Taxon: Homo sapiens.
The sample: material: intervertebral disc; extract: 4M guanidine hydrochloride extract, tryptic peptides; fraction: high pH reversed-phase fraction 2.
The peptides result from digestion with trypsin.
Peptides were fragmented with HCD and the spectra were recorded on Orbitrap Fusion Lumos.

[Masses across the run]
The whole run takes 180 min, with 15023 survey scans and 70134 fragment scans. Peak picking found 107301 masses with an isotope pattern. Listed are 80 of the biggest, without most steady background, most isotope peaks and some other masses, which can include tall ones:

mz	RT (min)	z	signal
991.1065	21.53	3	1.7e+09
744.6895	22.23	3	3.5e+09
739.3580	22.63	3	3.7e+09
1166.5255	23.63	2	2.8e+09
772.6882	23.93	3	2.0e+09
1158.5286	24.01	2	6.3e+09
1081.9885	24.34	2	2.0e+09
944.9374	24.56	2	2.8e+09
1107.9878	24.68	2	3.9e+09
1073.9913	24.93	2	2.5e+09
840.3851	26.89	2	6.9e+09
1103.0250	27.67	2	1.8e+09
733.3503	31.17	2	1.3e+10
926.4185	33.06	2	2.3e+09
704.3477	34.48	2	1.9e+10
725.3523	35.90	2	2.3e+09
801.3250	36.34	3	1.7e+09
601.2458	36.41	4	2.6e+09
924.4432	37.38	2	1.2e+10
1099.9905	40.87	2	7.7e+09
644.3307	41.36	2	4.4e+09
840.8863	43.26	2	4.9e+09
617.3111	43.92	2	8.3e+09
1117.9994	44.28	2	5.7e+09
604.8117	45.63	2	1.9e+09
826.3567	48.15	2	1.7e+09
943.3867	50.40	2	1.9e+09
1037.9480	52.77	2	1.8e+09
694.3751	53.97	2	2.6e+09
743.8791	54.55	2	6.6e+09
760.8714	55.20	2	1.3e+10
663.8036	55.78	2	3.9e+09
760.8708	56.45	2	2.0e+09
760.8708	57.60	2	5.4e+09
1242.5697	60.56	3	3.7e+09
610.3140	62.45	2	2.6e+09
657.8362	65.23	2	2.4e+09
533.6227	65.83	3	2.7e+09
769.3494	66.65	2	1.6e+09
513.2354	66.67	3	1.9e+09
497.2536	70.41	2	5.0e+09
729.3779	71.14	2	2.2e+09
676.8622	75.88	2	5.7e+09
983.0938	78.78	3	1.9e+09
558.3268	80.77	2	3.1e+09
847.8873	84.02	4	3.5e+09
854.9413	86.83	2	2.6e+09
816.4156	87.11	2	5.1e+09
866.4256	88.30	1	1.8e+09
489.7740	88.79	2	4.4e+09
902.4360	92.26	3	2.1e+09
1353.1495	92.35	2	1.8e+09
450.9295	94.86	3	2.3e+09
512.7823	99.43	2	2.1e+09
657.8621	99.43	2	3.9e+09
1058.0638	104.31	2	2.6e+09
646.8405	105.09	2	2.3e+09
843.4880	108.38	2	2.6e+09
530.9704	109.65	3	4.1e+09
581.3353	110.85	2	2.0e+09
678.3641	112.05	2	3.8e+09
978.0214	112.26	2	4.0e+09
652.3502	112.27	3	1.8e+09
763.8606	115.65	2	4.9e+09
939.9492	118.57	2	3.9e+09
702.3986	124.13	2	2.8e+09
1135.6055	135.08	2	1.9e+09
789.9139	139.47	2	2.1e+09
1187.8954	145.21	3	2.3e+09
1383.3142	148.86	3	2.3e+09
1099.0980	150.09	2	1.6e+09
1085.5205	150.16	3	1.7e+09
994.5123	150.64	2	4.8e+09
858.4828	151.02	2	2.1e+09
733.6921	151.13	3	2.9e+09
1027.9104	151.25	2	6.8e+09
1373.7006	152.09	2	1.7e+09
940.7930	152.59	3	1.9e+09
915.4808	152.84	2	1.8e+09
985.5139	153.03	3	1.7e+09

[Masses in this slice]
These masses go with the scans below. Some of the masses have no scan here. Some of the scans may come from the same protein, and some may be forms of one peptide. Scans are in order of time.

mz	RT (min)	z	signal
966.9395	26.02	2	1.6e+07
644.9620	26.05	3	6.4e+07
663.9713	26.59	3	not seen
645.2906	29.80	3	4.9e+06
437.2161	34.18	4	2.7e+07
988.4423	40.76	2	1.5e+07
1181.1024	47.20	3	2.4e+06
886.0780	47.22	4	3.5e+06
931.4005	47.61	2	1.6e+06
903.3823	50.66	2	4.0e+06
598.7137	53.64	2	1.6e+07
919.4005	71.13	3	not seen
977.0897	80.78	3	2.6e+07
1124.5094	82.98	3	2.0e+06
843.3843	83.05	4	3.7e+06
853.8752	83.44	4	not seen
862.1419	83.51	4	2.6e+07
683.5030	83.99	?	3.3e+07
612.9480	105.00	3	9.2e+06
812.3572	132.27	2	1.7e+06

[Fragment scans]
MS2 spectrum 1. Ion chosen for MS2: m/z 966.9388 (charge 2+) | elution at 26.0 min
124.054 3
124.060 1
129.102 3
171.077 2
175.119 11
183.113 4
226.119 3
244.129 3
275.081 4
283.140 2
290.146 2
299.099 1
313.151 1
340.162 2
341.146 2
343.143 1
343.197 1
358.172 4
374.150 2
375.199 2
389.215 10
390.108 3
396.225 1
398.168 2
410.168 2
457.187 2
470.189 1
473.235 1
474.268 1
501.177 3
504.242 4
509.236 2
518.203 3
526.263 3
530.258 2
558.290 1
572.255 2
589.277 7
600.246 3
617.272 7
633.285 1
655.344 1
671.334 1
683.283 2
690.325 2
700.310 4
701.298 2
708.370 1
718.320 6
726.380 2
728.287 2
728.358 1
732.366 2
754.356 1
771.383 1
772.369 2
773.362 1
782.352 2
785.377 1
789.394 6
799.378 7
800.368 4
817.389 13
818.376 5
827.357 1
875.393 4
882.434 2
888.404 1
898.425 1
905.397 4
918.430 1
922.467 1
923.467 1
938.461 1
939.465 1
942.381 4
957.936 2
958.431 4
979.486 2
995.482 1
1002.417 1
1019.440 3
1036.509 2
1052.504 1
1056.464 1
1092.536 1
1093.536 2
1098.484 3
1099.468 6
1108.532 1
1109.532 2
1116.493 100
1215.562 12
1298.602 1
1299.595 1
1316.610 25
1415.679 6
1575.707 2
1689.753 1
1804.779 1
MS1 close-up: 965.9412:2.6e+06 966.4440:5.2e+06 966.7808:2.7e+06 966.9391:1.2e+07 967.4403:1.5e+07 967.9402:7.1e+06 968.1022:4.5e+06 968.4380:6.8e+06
Proposed sequence: KDNC[Carbamidomethyl]VTVPNSGQEDVDR [confident, 99%]
From: Cartilage oligomeric matrix protein (COMP, P49747)
Peaks accounted for: y1 at 175.119, b2-H2O at 226.119, b2 at 244.129, int. NC[Carbamidomethyl] at 275.081, y2 at 290.146, b3-H2O at 340.162, b3-NH3 at 341.146, b3 at 358.172, int. NC[Carbamidomethyl]V at 374.150, y3 at 389.215, int. DNC[Carbamidomethyl] at 390.108, b4-NH3 at 501.177, y4 at 504.242, b4 at 518.203, a5 at 589.277, b5-NH3 at 600.246, b5 at 617.272, y5 at 633.285, a6 at 690.325, b6-H2O at 700.310, b6-NH3 at 701.298, b6 at 718.320, a7 at 789.394, b7-H2O at 799.378, b7-NH3 at 800.368, b7 at 817.389, y8 at 905.397, parent-H2O 2+ at 957.936, parent-NH3 2+ at 958.431, y9-NH3 at 1002.417, y9 at 1019.440, b10-NH3 at 1098.484, y10-NH3 at 1099.468, y10 at 1116.493, y11 at 1215.562, y12-H2O at 1298.602, y12-H2O isotope at 1299.595, y12 at 1316.610, y13 at 1415.679, y14 at 1575.707, y15 at 1689.753, y16 at 1804.779

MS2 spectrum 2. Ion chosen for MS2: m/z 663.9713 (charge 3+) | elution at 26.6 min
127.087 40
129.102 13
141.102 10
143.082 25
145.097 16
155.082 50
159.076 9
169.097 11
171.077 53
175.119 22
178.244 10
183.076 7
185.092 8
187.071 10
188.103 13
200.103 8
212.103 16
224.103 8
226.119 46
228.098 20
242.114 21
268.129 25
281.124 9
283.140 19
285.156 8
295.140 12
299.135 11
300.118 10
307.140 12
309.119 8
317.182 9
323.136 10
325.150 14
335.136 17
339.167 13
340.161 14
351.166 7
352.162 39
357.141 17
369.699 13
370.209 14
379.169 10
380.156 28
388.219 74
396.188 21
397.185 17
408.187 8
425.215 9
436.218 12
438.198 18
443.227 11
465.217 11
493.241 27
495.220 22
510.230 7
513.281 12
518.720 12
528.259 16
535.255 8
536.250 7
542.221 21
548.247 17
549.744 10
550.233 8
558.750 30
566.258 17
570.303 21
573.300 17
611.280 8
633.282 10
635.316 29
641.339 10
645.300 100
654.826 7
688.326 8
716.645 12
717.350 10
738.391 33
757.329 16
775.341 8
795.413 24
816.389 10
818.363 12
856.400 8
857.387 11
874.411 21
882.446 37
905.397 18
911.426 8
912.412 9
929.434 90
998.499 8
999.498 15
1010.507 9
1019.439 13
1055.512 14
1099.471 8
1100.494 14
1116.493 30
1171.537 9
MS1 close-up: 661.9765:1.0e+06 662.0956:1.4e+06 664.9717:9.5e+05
Proposed sequence: KD[Carbamidomethyl]NC[Carbamidomethyl]VTVPNSGQEDVDR [unlikely, 15%]; K[Carbamidomethyl]DNC[Carbamidomethyl]VTVPNSGQEDVDR [unlikely, 15%]; [Carbamidomethyl]-KDNC[Carbamidomethyl]VTVPNSGQEDVDR [unlikely, 15%]
Localization is not certain.
From: Cartilage oligomeric matrix protein (COMP, P49747), if the peptide is right
Fragments explained for the first candidate: y1 at 175.119, b2-H2O at 283.140, b6-H2O 2+ at 379.169, b3-H2O at 397.185, y10-H2O 2+ at 549.744, y10-NH3 2+ at 550.233, y10 2+ at 558.750, y5 at 633.282, b6-H2O at 757.329, b6 at 775.341, y7 at 818.363, b7-H2O at 856.400, b7-NH3 at 857.387, b7 at 874.411, y8 at 905.397, y9 at 1019.439, y10-NH3 at 1099.471, y10 at 1116.493

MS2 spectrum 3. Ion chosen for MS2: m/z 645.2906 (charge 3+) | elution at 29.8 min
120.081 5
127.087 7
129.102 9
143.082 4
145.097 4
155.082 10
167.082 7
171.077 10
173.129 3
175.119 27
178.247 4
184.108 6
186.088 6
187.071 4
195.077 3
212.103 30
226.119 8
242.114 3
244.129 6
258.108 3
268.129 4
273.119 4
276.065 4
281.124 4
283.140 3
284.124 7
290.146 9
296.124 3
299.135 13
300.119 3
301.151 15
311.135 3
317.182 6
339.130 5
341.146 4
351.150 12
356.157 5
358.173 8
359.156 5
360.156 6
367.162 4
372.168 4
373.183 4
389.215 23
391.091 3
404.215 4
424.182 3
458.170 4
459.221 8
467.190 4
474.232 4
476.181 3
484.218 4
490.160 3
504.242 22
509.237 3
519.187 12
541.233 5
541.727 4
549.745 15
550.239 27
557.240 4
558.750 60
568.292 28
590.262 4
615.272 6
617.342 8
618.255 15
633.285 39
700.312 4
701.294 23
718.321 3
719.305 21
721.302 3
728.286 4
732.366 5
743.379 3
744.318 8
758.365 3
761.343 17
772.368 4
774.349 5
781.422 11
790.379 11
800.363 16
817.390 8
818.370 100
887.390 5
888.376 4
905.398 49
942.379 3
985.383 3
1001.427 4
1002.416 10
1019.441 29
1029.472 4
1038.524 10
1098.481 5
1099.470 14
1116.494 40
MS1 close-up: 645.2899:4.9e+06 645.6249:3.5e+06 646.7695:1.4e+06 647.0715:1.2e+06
Relative to scan 1, this peptide measures about 0.99 Da heavier. The peaks in common include scan 1's b2, y1, y2, y3, y4, y5, y8 and y9. Moved by the same mass: scan 1's b3 to 359.156, b4 to 519.187, b5 to 618.255, b6 to 719.305, b7 to 818.370.
Proposed sequence: KDN[Deamidated]C[Carbamidomethyl]VTVPNSGQEDVDR [confident, 99%]
From: Cartilage oligomeric matrix protein (COMP, P49747)
Peaks accounted for: b3-H2O 2+ at 171.077, y1 at 175.119, int. PN-CO at 184.108, int. GQ at 186.088, int. PN at 212.103, b2-H2O at 226.119, b2 at 244.129, int. QE at 258.108, y2-NH3 at 273.119, int. N[Deamidated]C[Carbamidomethyl] at 276.065, int. PNS-H2O at 281.124, y2 at 290.146, int. PNS at 299.135, b3-H2O at 341.146, b6-H2O 2+ at 351.150, int. PNSG at 356.157, b3 at 359.156, b6 2+ at 360.156, y6-H2O 2+ at 372.168, y3 at 389.215, int. DN[Deamidated]C[Carbamidomethyl] at 391.091, int. N[Deamidated]C[Carbamidomethyl]VT at 476.181, int. PNSGQ at 484.218, int. DN[Deamidated]C[Carbamidomethyl]V at 490.160, y4 at 504.242, b4 at 519.187, b10-H2O 2+ at 549.745, b10-NH3 2+ at 550.239, b10 2+ at 558.750, a5 at 590.262, y5-H2O at 615.272, b5 at 618.255, y5 at 633.285, b6-H2O at 701.294, b6 at 719.305, y6-NH3 at 744.318, y6 at 761.343, a7 at 790.379, b7-H2O at 800.363, b7 at 818.370, y8-H2O at 887.390, y8-NH3 at 888.376, y8 at 905.398, y9-H2O at 1001.427, y9-NH3 at 1002.416, y9 at 1019.441, b9 at 1029.472, b10-H2O at 1098.481, b10-NH3 at 1099.470, b10 at 1116.494

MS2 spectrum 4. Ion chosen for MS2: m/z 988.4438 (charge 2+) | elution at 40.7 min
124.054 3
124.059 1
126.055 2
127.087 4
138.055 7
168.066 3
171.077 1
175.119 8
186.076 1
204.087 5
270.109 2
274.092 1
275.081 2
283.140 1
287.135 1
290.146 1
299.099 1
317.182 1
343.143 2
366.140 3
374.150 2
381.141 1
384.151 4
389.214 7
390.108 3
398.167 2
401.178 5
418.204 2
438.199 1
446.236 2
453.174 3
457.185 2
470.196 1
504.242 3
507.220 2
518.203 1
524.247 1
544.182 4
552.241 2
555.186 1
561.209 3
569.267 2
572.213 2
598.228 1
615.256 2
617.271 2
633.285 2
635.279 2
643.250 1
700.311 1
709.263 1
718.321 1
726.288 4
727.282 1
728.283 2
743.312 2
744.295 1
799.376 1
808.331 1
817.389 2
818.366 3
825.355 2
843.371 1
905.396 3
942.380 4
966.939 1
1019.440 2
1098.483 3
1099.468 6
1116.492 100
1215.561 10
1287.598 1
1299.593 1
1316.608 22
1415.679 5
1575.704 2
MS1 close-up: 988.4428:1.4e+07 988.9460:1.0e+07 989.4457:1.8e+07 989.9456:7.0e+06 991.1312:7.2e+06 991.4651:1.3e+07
Proposed sequence: [Carbamyl]-KDNC[Carbamidomethyl]VTVPNSGQEDVDR [possible, 50%]; K[Carbamyl]DNC[Carbamidomethyl]VTVPNSGQEDVDR [possible, 40%]
Localization is not certain.
From: Cartilage oligomeric matrix protein (COMP, P49747)
Fragments explained for the first candidate: y1 at 175.119, b2-NH3 at 270.109, int. NC[Carbamidomethyl] at 275.081, b2 at 287.135, y2 at 290.146, int. NC[Carbamidomethyl]V at 374.150, b3-NH3 at 384.151, y3 at 389.214, int. DNC[Carbamidomethyl] at 390.108, b3 at 401.178, y4 at 504.242, b4-NH3 at 544.182, b4 at 561.209, y5 at 633.285, b5-NH3 at 643.250, b6-H2O at 743.312, b6-NH3 at 744.295, y7 at 818.366, b7-NH3 at 843.371, y8 at 905.396, y9 at 1019.440, y10-H2O at 1098.483, y10-NH3 at 1099.468, y10 at 1116.492, y12-NH3 at 1299.593, y12 at 1316.608, y13 at 1415.679, y14 at 1575.704

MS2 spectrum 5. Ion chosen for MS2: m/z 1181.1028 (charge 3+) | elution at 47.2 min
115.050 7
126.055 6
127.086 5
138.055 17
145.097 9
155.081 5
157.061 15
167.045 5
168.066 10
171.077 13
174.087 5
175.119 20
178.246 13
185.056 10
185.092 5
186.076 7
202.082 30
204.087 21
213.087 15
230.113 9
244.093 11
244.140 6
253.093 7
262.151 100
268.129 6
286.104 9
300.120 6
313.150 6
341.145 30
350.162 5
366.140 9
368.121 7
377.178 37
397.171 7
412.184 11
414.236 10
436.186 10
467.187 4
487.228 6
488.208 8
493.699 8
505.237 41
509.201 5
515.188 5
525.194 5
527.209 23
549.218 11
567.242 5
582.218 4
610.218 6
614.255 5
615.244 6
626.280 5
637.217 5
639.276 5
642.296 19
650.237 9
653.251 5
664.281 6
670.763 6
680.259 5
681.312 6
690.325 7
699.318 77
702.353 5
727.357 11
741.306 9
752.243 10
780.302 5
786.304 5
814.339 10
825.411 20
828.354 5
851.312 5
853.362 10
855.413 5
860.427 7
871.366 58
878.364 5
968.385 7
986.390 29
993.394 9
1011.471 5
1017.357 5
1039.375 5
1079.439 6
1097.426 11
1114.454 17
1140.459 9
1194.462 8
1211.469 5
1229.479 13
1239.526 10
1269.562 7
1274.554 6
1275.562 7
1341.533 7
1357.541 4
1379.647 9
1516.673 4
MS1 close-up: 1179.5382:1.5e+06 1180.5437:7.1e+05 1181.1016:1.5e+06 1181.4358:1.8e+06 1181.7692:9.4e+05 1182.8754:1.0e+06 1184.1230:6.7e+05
Proposed sequence: SNPDQADVDHDFVGDAC[Carbamidomethyl]DSDQDQDGDGHQDSR with an aluminium ion in place of three protons (+23.958 Da) (unlocalised) [probable, 90%]
From: Cartilage oligomeric matrix protein (COMP, P49747)
Peaks accounted for: a2 at 174.087, y1 at 175.119, b2-NH3 at 185.056, b2 at 202.082, int. DQ at 244.093, y2-H2O at 244.140, int. DH at 253.093, y2 at 262.151, y6 2+ at 350.162, int. DHD at 368.121, y3 at 377.178, y8 2+ at 436.186, int. DVDH at 467.187, y4-H2O at 487.228, y4-NH3 at 488.208, y9 2+ at 493.699, y4 at 505.237, int. DHDF at 515.188, y10-NH3 2+ at 549.218, y11 2+ at 615.244, b6 at 637.217, y5 at 642.296, int. PD[Cation:Al]QADV at 650.237, y12-NH3 2+ at 670.763, y6-H2O at 681.312, y6 at 699.318, b7 at 752.243, y14 2+ at 780.302, y7 at 814.339, b8 at 851.312, y8-H2O at 853.362, y8 at 871.366, y9-H2O at 968.385, y9 at 986.390, y19 2+ at 1039.375, y10-NH3 at 1097.426, y10 at 1114.454, y11-H2O at 1211.469, y11 at 1229.479, y12 at 1357.541

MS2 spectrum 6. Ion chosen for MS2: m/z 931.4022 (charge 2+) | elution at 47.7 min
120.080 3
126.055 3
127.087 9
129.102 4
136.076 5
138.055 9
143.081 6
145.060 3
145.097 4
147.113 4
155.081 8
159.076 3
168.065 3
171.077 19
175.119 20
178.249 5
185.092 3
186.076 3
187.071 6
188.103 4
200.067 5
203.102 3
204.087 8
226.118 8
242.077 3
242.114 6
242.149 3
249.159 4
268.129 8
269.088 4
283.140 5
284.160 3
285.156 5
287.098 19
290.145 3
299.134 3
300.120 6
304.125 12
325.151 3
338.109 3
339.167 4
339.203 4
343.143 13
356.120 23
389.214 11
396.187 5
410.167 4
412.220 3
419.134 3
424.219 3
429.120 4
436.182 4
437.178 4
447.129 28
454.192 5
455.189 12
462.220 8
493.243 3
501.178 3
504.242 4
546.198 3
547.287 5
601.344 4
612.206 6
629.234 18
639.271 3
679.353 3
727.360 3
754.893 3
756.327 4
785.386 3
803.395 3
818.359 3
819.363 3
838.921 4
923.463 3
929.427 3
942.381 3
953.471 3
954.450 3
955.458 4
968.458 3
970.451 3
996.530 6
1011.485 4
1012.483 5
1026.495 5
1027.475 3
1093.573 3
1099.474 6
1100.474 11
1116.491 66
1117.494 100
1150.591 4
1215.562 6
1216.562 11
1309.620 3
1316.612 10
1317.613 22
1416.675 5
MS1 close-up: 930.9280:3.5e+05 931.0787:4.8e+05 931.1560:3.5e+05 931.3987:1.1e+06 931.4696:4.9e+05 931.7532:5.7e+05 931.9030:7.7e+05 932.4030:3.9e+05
Compared with scan 1, the neutral mass is about 71.07 Da lighter. Recurring here: scan 1's y1, y2, y3, y4, y10, y11 and y12. Moved by the same mass: that scan's b3 to 287.098 (b2 here), b4 to 447.129 (b3 here), b5 to 546.198 (b4 here).
Proposed sequence: [Carbamidomethyl]-DNC[Carbamidomethyl]VTVPNSGQEDVDR [likely, 70%]
From: Cartilage oligomeric matrix protein (COMP, P49747), if the peptide is right
Peaks accounted for: a1 at 145.060, y1 at 175.119, b2-H2O at 269.088, b2 at 287.098, y2 at 290.145, int. PNS at 299.134, y3 at 389.214, int. TVPN at 412.220, a3 at 419.134, b3-H2O at 429.120, b3 at 447.129, y4 at 504.242, b4 at 546.198, b5-H2O at 629.234, y7 at 818.359, y7 isotope at 819.363, y10-NH3 at 1099.474, y10 at 1116.491, y11 at 1215.562, y12 at 1316.612

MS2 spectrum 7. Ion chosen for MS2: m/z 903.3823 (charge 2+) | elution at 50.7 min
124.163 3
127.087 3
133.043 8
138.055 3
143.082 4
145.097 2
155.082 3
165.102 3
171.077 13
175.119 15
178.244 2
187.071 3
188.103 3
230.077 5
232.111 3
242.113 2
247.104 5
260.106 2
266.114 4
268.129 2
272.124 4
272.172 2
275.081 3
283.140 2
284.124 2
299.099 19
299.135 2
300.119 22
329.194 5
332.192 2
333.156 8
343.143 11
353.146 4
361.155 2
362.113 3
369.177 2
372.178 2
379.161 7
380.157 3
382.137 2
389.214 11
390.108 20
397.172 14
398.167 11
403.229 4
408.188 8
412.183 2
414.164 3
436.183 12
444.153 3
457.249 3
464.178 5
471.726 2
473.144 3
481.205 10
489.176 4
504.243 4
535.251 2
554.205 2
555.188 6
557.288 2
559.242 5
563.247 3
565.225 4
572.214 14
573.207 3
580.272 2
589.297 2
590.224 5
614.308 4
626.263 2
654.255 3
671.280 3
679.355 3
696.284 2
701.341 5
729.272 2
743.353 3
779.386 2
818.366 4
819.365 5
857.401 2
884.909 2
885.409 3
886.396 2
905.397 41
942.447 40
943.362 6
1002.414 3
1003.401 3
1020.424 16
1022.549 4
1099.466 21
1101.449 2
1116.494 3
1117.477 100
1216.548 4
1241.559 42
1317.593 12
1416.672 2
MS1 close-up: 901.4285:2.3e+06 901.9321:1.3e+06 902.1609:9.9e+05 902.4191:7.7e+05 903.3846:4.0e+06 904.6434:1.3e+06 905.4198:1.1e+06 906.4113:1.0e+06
Compared with scan 3, the neutral mass is about 128.10 Da lighter. Shared peaks include scan 3's y1, y3, y4 and y8.
Proposed sequence: DNC[Carbamidomethyl]VTVPN[Deamidated]SGQEDVDR [confident, 99%]
From: Cartilage oligomeric matrix protein (COMP, P49747)
Peaks accounted for: Imm-C(cam) at 133.043, y1 at 175.119, b2 at 230.077, int. C[Carbamidomethyl]V-CO at 232.111, int. C[Carbamidomethyl]V at 260.106, int. NC[Carbamidomethyl] at 275.081, int. PN[Deamidated]S at 300.119, int. C[Carbamidomethyl]VT-H2O at 343.143, int. C[Carbamidomethyl]VT at 361.155, a3 at 362.113, y3 at 389.214, b3 at 390.108, b4 at 489.176, y4 at 504.243, y10 2+ at 559.242, b5-H2O at 572.214, b5 at 590.224, b6-H2O at 671.280, y7 at 818.366, y8 at 905.397, y9-H2O at 1002.414, y9-NH3 at 1003.401, y9 at 1020.424, y10-H2O at 1099.466, y10 at 1117.477, y11 at 1216.548, y12 at 1317.593, y13 at 1416.672

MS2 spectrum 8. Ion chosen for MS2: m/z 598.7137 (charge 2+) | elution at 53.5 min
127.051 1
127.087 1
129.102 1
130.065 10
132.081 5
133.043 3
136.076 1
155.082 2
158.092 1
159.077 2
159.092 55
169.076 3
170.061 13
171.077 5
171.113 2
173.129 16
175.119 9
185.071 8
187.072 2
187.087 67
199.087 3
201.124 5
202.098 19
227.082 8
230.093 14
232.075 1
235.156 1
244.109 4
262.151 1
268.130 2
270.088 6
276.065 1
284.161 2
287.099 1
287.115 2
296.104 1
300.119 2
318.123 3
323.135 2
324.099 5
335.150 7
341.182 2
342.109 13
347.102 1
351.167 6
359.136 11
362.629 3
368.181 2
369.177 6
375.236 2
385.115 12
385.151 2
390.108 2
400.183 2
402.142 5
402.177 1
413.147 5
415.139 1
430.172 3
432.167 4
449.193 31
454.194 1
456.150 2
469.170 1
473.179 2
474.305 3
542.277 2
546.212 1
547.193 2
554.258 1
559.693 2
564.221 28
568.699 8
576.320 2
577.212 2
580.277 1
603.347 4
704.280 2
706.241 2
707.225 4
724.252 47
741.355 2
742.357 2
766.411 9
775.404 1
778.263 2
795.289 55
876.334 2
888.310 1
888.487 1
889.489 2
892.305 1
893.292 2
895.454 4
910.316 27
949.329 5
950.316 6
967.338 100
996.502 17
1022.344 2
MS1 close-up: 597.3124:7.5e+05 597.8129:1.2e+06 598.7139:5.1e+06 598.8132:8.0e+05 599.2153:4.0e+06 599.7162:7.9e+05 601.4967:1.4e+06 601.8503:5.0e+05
Proposed sequence: [Carbamyl]-WGDAC[Carbamidomethyl]DNC[Carbamidomethyl]R [likely, 75%]
From: Cartilage oligomeric matrix protein (COMP, P49747), if the peptide is right
Peaks accounted for: Imm-C(cam) at 133.043, y1-NH3 at 158.092, int. DA-CO at 159.077, Imm-W at 159.092, y1 at 175.119, int. DA at 187.072, a1 at 202.098, b1 at 230.093, int. AC[Carbamidomethyl] at 232.075, int. C[Carbamidomethyl]D at 276.065, b2 at 287.115, y2-NH3 at 318.123, y2 at 335.150, int. DAC[Carbamidomethyl] at 347.102, y5 2+ at 362.629, int. C[Carbamidomethyl]DN at 390.108, b3 at 402.142, y3-NH3 at 432.167, y3 at 449.193, b4 at 473.179, y4-H2O at 546.212, y4-NH3 at 547.193, y4 at 564.221, y5-H2O at 706.241, y5-NH3 at 707.225, y5 at 724.252, y6-NH3 at 778.263, y6 at 795.289, y7-H2O at 892.305, y7-NH3 at 893.292, y7 at 910.316, y8-H2O at 949.329, y8-NH3 at 950.316, y8 at 967.338

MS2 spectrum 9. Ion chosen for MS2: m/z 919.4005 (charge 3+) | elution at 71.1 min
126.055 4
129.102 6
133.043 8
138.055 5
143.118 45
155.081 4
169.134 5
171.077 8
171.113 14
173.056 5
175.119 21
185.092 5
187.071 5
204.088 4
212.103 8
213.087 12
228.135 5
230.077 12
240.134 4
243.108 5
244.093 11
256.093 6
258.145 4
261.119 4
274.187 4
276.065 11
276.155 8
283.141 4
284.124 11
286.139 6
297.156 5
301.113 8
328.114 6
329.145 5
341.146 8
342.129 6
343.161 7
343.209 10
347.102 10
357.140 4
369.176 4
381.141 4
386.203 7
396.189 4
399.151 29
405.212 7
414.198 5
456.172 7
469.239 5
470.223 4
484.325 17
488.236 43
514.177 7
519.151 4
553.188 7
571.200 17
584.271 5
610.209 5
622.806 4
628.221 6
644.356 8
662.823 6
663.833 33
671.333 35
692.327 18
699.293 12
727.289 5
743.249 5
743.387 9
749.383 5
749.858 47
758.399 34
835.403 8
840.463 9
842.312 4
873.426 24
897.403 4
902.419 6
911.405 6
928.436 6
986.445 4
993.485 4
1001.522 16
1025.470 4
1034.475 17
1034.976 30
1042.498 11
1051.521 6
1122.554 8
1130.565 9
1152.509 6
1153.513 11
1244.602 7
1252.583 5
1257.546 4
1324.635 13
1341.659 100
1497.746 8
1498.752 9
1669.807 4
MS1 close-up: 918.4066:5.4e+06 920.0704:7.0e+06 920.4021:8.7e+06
Proposed sequence: GIGDAC[Carbamidomethyl]DPDADGDGVPNEKDNC[Carbamidomethyl]PLVR [confident, 99%]
From: Cartilage oligomeric matrix protein (COMP, P49747)
Peaks accounted for: Imm-C(cam) at 133.043, a2 at 143.118, b2 at 171.113, int. GD at 173.056, y1 at 175.119, int. DP-CO at 185.092, int. DA at 187.071, int. PN at 212.103, int. DP at 213.087, b3 at 228.135, int. DN at 230.077, int. EK-H2O at 240.134, int. NE at 244.093, int. EK at 258.145, y2 at 274.187, int. C[Carbamidomethyl]D at 276.065, int. PDA at 284.124, int. IGD at 286.139, int. DPD at 328.114, int. GDGV at 329.145, int. PNE at 341.146, b4 at 343.161, int. DAC[Carbamidomethyl] at 347.102, int. DGVP at 369.176, a5 at 386.203, b5-H2O at 396.189, int. DPDA at 399.151, b5 at 414.198, int. PDADG at 456.172, int. PNEK at 469.239, y4 at 484.325, int. PDADGD at 571.200, int. PNEKD at 584.271, y10 2+ at 622.806, y5 at 644.356, y11-NH3 2+ at 662.823, y11 2+ at 671.333, y13 2+ at 749.383, y6 at 758.399, y15 2+ at 835.403, y7 at 873.426, y17 2+ at 928.436, y8 at 1001.522, y19-H2O 2+ at 1025.470, y19 2+ at 1034.475, y19 2+ isotope at 1034.976, y9 at 1130.565, y10 at 1244.602, y11-NH3 at 1324.635, y11 at 1341.659, y13 at 1497.746, y13 isotope at 1498.752, y15 at 1669.807

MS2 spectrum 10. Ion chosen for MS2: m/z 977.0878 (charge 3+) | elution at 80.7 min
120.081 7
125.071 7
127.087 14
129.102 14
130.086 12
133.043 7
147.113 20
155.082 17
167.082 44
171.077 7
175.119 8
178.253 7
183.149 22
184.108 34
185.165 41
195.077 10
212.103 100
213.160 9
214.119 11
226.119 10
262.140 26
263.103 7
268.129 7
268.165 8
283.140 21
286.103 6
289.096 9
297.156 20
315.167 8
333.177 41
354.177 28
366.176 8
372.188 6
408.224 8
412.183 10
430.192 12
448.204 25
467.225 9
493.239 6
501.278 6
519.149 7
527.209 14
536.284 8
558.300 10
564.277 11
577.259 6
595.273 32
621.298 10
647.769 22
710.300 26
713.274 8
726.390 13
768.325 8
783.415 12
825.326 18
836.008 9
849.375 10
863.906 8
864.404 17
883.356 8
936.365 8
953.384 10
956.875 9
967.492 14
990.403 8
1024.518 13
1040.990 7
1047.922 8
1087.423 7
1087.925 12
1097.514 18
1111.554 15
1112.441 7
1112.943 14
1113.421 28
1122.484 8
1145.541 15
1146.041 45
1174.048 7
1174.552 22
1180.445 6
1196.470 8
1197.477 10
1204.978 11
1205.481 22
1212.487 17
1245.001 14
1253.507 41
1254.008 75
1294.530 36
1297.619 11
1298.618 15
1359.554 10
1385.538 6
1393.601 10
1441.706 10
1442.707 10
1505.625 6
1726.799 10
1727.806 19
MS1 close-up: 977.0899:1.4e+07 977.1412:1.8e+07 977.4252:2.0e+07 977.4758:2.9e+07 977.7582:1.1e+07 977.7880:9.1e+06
Proposed sequence: LVPNPGQEDADRD[Dehydrated]GVGDVC[Carbamidomethyl]QDDFDADK [unlikely, 30%]; LVPNPGQEDAD[Dehydrated]RDGVGDVC[Carbamidomethyl]QDDFDADK [unlikely, 30%]; LVPNPGQEDADRDGVGD[Dehydrated]VC[Carbamidomethyl]QDDFDADK [unlikely, 25%]
Localization is not certain.
From: Cartilage oligomeric matrix protein (COMP, P49747)
Fragments explained for the first candidate: Imm-F at 120.081, y1-H2O at 129.102, y1-NH3 at 130.086, Imm-C(cam) at 133.043, y1 at 147.113, a2 at 185.165, b2 at 213.160, int. GVG at 214.119, y2 at 262.140, int. PGQ at 283.140, y3-H2O at 315.167, y3 at 333.177, int. PNPG at 366.176, int. VPNP at 408.224, int. PGQE at 412.183, y4-H2O at 430.192, y4 at 448.204, int. C[Carbamidomethyl]QDD at 519.149, int. PGQED at 527.209, y5-H2O at 577.259, y5 at 595.273, y6 at 710.300, y7 at 825.326, y8-NH3 at 936.365, y8 at 953.384, y18 2+ at 990.403, y19 2+ at 1047.922, y20 2+ at 1112.441, y20 2+ isotope at 1112.943, y9 at 1113.421, y22-NH3 2+ at 1196.470, y22 2+ at 1204.978, y22 2+ isotope at 1205.481, y10 at 1212.487, y23-NH3 2+ at 1245.001, y23 2+ at 1253.507, y23 2+ isotope at 1254.008

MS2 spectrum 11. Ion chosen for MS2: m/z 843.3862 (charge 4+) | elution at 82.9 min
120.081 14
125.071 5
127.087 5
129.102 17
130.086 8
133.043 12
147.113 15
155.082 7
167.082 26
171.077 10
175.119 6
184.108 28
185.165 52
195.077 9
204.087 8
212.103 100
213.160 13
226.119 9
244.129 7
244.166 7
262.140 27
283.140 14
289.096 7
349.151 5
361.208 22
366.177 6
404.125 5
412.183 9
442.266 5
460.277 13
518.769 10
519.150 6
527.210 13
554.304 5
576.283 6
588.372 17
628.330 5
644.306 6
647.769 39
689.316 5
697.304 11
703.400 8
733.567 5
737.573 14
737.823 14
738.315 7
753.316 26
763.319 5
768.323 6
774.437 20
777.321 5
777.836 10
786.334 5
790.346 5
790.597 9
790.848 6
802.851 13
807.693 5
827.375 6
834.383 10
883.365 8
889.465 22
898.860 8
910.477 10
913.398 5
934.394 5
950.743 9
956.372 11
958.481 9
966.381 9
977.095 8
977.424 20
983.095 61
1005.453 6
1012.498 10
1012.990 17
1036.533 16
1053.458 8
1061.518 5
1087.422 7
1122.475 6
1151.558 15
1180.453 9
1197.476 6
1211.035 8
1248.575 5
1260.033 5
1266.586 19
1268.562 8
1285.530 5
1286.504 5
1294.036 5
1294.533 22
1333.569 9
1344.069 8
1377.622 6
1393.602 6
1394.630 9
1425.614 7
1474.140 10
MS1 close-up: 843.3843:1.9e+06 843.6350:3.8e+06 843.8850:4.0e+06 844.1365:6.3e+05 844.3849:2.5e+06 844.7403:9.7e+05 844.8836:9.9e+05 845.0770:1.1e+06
Proposed sequence: LVPNPGQEDAD[Dehydrated]RDGVGDVC[Carbamidomethyl]QDDFDADKVVDK [unlikely, 35%]; LVPNPGQEDADRD[Dehydrated]GVGDVC[Carbamidomethyl]QDDFDADKVVDK [unlikely, 35%]; LVPNPGQED[Dehydrated]ADRDGVGDVC[Carbamidomethyl]QDDFDADKVVDK [unlikely, 5%]
Localization is not certain.
From: Cartilage oligomeric matrix protein (COMP, P49747), if the peptide is right
Fragments explained for the first candidate: Imm-F at 120.081, y1-H2O at 129.102, y1-NH3 at 130.086, Imm-C(cam) at 133.043, y1 at 147.113, a2 at 185.165, b2 at 213.160, y2-H2O at 244.129, y2 at 262.140, int. PGQ at 283.140, y3 at 361.208, int. PNPG at 366.177, int. C[Carbamidomethyl]QD at 404.125, int. PGQE at 412.183, y4-H2O at 442.266, y4 at 460.277, y9 2+ at 518.769, int. C[Carbamidomethyl]QDD at 519.150, int. PGQED at 527.210, y10 2+ at 576.283, y5 at 588.372, y12-NH3 2+ at 689.316, y6 at 703.400, y7 at 774.437, y13 2+ at 777.836, y29 4+ at 790.346, y29 4+ isotope at 790.597, y29 4+ 2nd isotope at 790.848, y22 3+ at 807.693, y14 2+ at 827.375, y8 at 889.465, y16 2+ at 913.398, y26 3+ at 950.743, y27 3+ at 983.095, y9 at 1036.533, y29 3+ at 1053.458, y10 at 1151.558, y22 2+ at 1211.035, y11-H2O at 1248.575, y23-NH3 2+ at 1260.033, y11 at 1266.586, y12-NH3 at 1377.622, y26 2+ at 1425.614, y27 2+ at 1474.140

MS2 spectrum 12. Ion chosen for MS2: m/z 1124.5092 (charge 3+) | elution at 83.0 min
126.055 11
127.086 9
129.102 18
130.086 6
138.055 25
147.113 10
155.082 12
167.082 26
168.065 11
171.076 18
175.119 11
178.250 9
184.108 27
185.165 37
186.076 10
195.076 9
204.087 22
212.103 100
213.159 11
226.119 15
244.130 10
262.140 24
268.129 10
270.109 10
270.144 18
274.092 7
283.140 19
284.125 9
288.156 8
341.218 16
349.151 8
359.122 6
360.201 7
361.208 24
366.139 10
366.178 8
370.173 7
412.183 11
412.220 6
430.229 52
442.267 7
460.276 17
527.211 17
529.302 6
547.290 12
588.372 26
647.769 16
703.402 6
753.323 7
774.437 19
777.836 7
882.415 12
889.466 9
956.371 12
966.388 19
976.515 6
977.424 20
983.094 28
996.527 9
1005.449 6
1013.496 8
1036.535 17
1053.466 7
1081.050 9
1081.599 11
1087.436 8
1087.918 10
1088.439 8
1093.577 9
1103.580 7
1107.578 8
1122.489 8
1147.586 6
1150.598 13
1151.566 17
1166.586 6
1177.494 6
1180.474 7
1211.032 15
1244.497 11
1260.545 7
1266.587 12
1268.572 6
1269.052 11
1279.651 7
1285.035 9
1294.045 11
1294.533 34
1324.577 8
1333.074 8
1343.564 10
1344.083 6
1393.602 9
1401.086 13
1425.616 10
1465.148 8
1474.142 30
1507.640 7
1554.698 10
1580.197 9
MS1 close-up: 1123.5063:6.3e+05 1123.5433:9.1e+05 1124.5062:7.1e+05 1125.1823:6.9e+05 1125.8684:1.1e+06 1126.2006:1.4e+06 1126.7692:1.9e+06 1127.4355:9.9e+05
Proposed sequence: no reliable match

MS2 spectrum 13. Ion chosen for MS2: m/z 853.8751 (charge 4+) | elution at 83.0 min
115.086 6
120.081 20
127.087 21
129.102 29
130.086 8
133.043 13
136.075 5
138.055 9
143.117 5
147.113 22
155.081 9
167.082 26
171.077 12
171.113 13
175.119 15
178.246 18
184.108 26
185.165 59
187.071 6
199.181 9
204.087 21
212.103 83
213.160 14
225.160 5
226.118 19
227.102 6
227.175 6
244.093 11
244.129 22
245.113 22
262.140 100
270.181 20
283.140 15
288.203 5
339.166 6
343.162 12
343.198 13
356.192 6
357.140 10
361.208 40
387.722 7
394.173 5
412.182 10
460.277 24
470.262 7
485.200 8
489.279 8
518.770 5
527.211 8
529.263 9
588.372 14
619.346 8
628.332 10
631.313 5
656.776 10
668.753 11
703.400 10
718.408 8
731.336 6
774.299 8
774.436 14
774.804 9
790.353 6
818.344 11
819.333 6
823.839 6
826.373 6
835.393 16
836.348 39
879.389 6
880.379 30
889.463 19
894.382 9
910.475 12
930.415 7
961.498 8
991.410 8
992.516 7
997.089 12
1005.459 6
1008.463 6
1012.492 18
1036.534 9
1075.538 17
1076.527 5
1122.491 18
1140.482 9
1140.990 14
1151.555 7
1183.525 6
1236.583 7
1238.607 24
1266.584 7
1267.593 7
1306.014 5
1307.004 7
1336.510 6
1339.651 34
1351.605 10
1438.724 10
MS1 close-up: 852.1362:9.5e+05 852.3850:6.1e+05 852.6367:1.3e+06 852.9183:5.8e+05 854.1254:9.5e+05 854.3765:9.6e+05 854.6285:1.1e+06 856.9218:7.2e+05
Proposed sequence: LVPNPGQEDADRDGVGDVC[Carbamidomethyl]QDDFDADKVVDK + an aluminium ion in place of three protons (+23.958 Da) (site open) [possible, 40%]
From: Cartilage oligomeric matrix protein (COMP, P49747), if the peptide is right
Peaks accounted for: Imm-F at 120.081, y1-H2O at 129.102, y1-NH3 at 130.086, Imm-C(cam) at 133.043, y1 at 147.113, a2 at 185.165, b2 at 213.160, y2-H2O at 244.129, y2-NH3 at 245.113, y2 at 262.140, int. PGQ at 283.140, y3-H2O at 343.198, y3 at 361.208, y7 2+ at 387.722, int. PGQE at 412.182, y4 at 460.277, y9 2+ at 518.770, int. PGQED at 527.211, y5 at 588.372, y6 at 703.400, y7 at 774.436, b17 2+ at 880.379, y8 at 889.463, y27 3+ at 997.089, y9 at 1036.534, y10 at 1151.555, y11 at 1266.584, y11 isotope at 1267.593

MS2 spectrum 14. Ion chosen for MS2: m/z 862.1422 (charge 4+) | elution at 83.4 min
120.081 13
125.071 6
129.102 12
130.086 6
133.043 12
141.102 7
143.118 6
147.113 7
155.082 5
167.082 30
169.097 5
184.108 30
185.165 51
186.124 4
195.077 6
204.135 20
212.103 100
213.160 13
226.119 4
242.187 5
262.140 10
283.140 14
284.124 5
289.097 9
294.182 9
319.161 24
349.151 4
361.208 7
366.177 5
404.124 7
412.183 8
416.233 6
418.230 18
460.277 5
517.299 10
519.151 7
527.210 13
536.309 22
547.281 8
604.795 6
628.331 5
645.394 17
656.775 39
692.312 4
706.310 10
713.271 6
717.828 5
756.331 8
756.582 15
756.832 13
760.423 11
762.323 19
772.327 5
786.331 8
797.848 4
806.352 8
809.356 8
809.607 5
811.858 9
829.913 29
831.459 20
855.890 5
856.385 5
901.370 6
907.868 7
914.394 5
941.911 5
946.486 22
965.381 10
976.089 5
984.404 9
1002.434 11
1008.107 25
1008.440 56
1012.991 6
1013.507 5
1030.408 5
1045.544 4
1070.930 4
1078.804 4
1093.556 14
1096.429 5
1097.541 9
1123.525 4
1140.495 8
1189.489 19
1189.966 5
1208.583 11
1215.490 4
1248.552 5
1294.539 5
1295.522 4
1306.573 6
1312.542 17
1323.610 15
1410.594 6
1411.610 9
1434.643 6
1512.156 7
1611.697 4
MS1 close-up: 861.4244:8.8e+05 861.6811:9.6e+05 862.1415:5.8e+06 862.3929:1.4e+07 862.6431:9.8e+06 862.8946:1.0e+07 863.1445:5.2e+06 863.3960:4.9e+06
Proposed sequence: LVPNPGQEDADRDGVGDVC[Carbamidomethyl]QDDFDADKVVD[Carbamidomethyl]K [possible, 40%]; LVPNPGQEDADRDGVGDVC[Carbamidomethyl]QDDFDADK[Carbamidomethyl]VVDK [unlikely, 20%]; LVPNPGQEDADRDGVGDVC[Carbamidomethyl]QDDFDADKVVDK[Carbamidomethyl] [unlikely, 10%]
Localization is not certain.
From: Cartilage oligomeric matrix protein (COMP, P49747), if the peptide is right
Fragments explained for the first candidate: Imm-F at 120.081, y1-H2O at 129.102, y1-NH3 at 130.086, Imm-C(cam) at 133.043, y1 at 147.113, a2 at 185.165, b2 at 213.160, int. PGQ at 283.140, y2 at 319.161, int. PNPG at 366.177, int. C[Carbamidomethyl]QD at 404.124, int. PGQE at 412.183, y7 2+ at 416.233, y3 at 418.230, y4 at 517.299, int. C[Carbamidomethyl]QDD at 519.151, int. PGQED at 527.210, y9 2+ at 547.281, y10 2+ at 604.795, y5 at 645.394, y12-NH3 2+ at 717.828, y6 at 760.423, y13 2+ at 806.352, y7 at 831.459, y14 2+ at 855.890, y14 2+ isotope at 856.385, y16 2+ at 941.911, y8 at 946.486, y27 3+ at 1008.107, y27 3+ isotope at 1008.440, y9 at 1093.556, y10 at 1208.583, y22 2+ at 1248.552, y11-NH3 at 1306.573, y11 at 1323.610, y13 at 1611.697

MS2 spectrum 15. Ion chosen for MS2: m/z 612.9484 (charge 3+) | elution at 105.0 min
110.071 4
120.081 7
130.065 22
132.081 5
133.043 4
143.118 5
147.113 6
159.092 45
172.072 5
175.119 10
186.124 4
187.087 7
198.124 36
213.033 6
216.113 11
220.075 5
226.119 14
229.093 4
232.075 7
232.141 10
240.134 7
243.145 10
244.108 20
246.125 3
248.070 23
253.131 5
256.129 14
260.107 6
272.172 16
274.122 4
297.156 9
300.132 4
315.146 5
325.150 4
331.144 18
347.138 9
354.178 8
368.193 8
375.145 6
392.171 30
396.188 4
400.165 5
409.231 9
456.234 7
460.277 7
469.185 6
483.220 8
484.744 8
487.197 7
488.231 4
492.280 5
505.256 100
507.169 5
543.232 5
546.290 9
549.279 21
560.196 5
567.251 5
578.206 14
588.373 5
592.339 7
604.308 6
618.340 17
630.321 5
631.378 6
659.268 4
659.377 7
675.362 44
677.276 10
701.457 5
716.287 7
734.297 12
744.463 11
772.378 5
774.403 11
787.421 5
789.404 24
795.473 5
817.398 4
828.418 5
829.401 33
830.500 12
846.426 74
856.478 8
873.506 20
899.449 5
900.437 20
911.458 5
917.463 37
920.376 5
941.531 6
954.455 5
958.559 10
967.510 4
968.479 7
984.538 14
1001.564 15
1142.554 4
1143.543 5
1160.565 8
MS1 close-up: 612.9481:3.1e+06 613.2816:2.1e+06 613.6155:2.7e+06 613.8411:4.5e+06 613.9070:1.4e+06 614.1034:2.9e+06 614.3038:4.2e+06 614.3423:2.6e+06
Proposed sequence: SC[Carbamidomethyl]VC[Carbamidomethyl]AVGWAGNGILC[Carbamidomethyl]GR [confident, 99%]
From: Cartilage oligomeric matrix protein (COMP, P49747)
Peaks accounted for: Imm-C(cam) at 133.043, Imm-W at 159.092, int. GN at 172.072, y1 at 175.119, int. GW-CO at 216.113, a2 at 220.075, int. GNG at 229.093, int. C[Carbamidomethyl]A at 232.075, y2 at 232.141, int. GW at 244.108, b2 at 248.070, y4 2+ at 253.131, int. C[Carbamidomethyl]V at 260.107, int. LC[Carbamidomethyl] at 274.122, int. AGNG at 300.132, int. GWA at 315.146, int. VC[Carbamidomethyl]A at 331.144, b3 at 347.138, y3-NH3 at 375.145, y3 at 392.171, y4-NH3 at 488.231, y4 at 505.256, b4 at 507.169, b5-H2O at 560.196, b5 at 578.206, y5 at 618.340, y12 2+ at 630.321, b6-H2O at 659.268, y6 at 675.362, b6 at 677.276, b7-H2O at 716.287, b7 at 734.297, y7-NH3 at 772.378, y7 at 789.404, y8-NH3 at 829.401, y8 at 846.426, y9-NH3 at 900.437, y9 at 917.463, b8 at 920.376, y11-NH3 at 1143.543, y11 at 1160.565

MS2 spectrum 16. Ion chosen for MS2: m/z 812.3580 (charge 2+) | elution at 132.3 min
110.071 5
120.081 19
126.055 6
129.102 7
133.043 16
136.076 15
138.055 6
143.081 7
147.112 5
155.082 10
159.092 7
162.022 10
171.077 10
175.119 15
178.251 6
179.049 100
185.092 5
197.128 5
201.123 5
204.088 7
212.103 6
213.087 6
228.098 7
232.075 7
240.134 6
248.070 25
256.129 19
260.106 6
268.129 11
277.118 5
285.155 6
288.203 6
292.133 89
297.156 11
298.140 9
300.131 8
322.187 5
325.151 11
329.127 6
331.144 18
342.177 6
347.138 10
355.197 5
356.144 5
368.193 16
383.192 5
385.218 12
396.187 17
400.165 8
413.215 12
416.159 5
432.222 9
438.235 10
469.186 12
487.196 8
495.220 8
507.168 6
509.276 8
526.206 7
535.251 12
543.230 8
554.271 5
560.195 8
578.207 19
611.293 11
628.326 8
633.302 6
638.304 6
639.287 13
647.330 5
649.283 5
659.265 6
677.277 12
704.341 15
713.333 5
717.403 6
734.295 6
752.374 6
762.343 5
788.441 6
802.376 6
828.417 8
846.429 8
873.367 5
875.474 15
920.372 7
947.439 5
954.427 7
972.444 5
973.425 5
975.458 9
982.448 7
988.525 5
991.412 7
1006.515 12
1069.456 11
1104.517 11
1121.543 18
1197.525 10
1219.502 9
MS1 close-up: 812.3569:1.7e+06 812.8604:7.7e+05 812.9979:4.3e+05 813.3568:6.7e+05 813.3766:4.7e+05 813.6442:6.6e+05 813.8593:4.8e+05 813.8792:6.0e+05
Compared with scan 15, the neutral mass is about 213.12 Da lighter. The peaks in common include that scan's b2, b3, b4, b5, b6, b7 and b8. Shifted by that mass: scan 15's y3 to 179.049 (y1 here), y4 to 292.133 (y2 here), y8 to 633.302 (y6 here), y9 to 704.341 (y7 here), y11 to 947.439 (y9 here).
Proposed sequence: SC[Carbamidomethyl]VC[Carbamidomethyl]AVGWAGNGILC[Carbamidomethyl] [confident, 99%]
From: Cartilage oligomeric matrix protein (COMP, P49747)
Peaks accounted for: Imm-C(cam) at 133.043, Imm-W at 159.092, y1 at 179.049, b2 at 248.070, int. NGI at 285.155, y2 at 292.133, int. AGNG at 300.131, b3-H2O at 329.127, int. VC[Carbamidomethyl]A at 331.144, int. GNGI at 342.177, b3 at 347.138, b4 at 507.168, b5-H2O at 560.195, b5 at 578.207, y6 at 633.302, a6 at 649.283, b6-H2O at 659.265, b6 at 677.277, y7 at 704.341, b7 at 734.295, b8 at 920.372, y9 at 947.439, b9 at 991.412, b12 at 1219.502

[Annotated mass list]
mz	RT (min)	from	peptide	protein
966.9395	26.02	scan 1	KDNC[Carbamidomethyl]VTVPNSGQEDVDR	COMP
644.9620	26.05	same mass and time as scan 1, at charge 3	KDNC[Carbamidomethyl]VTVPNSGQEDVDR	COMP
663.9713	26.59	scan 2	KD[Carbamidomethyl]NC[Carbamidomethyl]VTVPNSGQEDVDR (only a guess)	COMP, if the peptide is right
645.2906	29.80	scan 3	KDN[Deamidated]C[Carbamidomethyl]VTVPNSGQEDVDR	COMP
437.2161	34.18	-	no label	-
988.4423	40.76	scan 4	[Carbamyl]-KDNC[Carbamidomethyl]VTVPNSGQEDVDR (site uncertain)	COMP
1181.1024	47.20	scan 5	SNPDQADVDHDFVGDAC[Carbamidomethyl]DSDQDQDGDGHQDSR and an aluminium ion in place of three protons (+23.958 Da), position not fixed by the fragments	COMP
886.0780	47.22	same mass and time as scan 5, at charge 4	SNPDQADVDHDFVGDAC[Carbamidomethyl]DSDQDQDGDGHQDSR with an aluminium ion in place of three protons (+23.958 Da); the site is not settled	COMP
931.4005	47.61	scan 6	[Carbamidomethyl]-DNC[Carbamidomethyl]VTVPNSGQEDVDR (uncertain)	COMP, if the peptide is right
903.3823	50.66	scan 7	DNC[Carbamidomethyl]VTVPN[Deamidated]SGQEDVDR	COMP
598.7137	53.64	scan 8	[Carbamyl]-WGDAC[Carbamidomethyl]DNC[Carbamidomethyl]R (uncertain)	COMP, if the peptide is right
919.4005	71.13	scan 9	GIGDAC[Carbamidomethyl]DPDADGDGVPNEKDNC[Carbamidomethyl]PLVR	COMP
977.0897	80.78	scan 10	LVPNPGQEDADRD[Dehydrated]GVGDVC[Carbamidomethyl]QDDFDADK (site uncertain)	COMP
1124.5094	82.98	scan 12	no label	-
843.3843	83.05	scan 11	LVPNPGQEDAD[Dehydrated]RDGVGDVC[Carbamidomethyl]QDDFDADKVVDK (only a guess)	COMP, if the peptide is right
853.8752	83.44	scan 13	LVPNPGQEDADRDGVGDVC[Carbamidomethyl]QDDFDADKVVDK with an aluminium ion in place of three protons (+23.958 Da); the site is not settled (only a guess)	COMP, if the peptide is right
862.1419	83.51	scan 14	LVPNPGQEDADRDGVGDVC[Carbamidomethyl]QDDFDADKVVD[Carbamidomethyl]K (only a guess)	COMP, if the peptide is right
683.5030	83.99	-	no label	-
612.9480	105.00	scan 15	SC[Carbamidomethyl]VC[Carbamidomethyl]AVGWAGNGILC[Carbamidomethyl]GR	COMP
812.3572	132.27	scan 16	SC[Carbamidomethyl]VC[Carbamidomethyl]AVGWAGNGILC[Carbamidomethyl]	COMP

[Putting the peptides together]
- Scans 1, 3, 4, 5, 7, 9, 10, 15 and 16: 7 peptides of Cartilage oligomeric matrix protein (COMP, P49747). These scans cover residues 252-268, 289-305, 307-332, 414-445 and 486-512 of its 757 residues. Scans 2, 6, 8, 11, 13 and 14 may belong here too.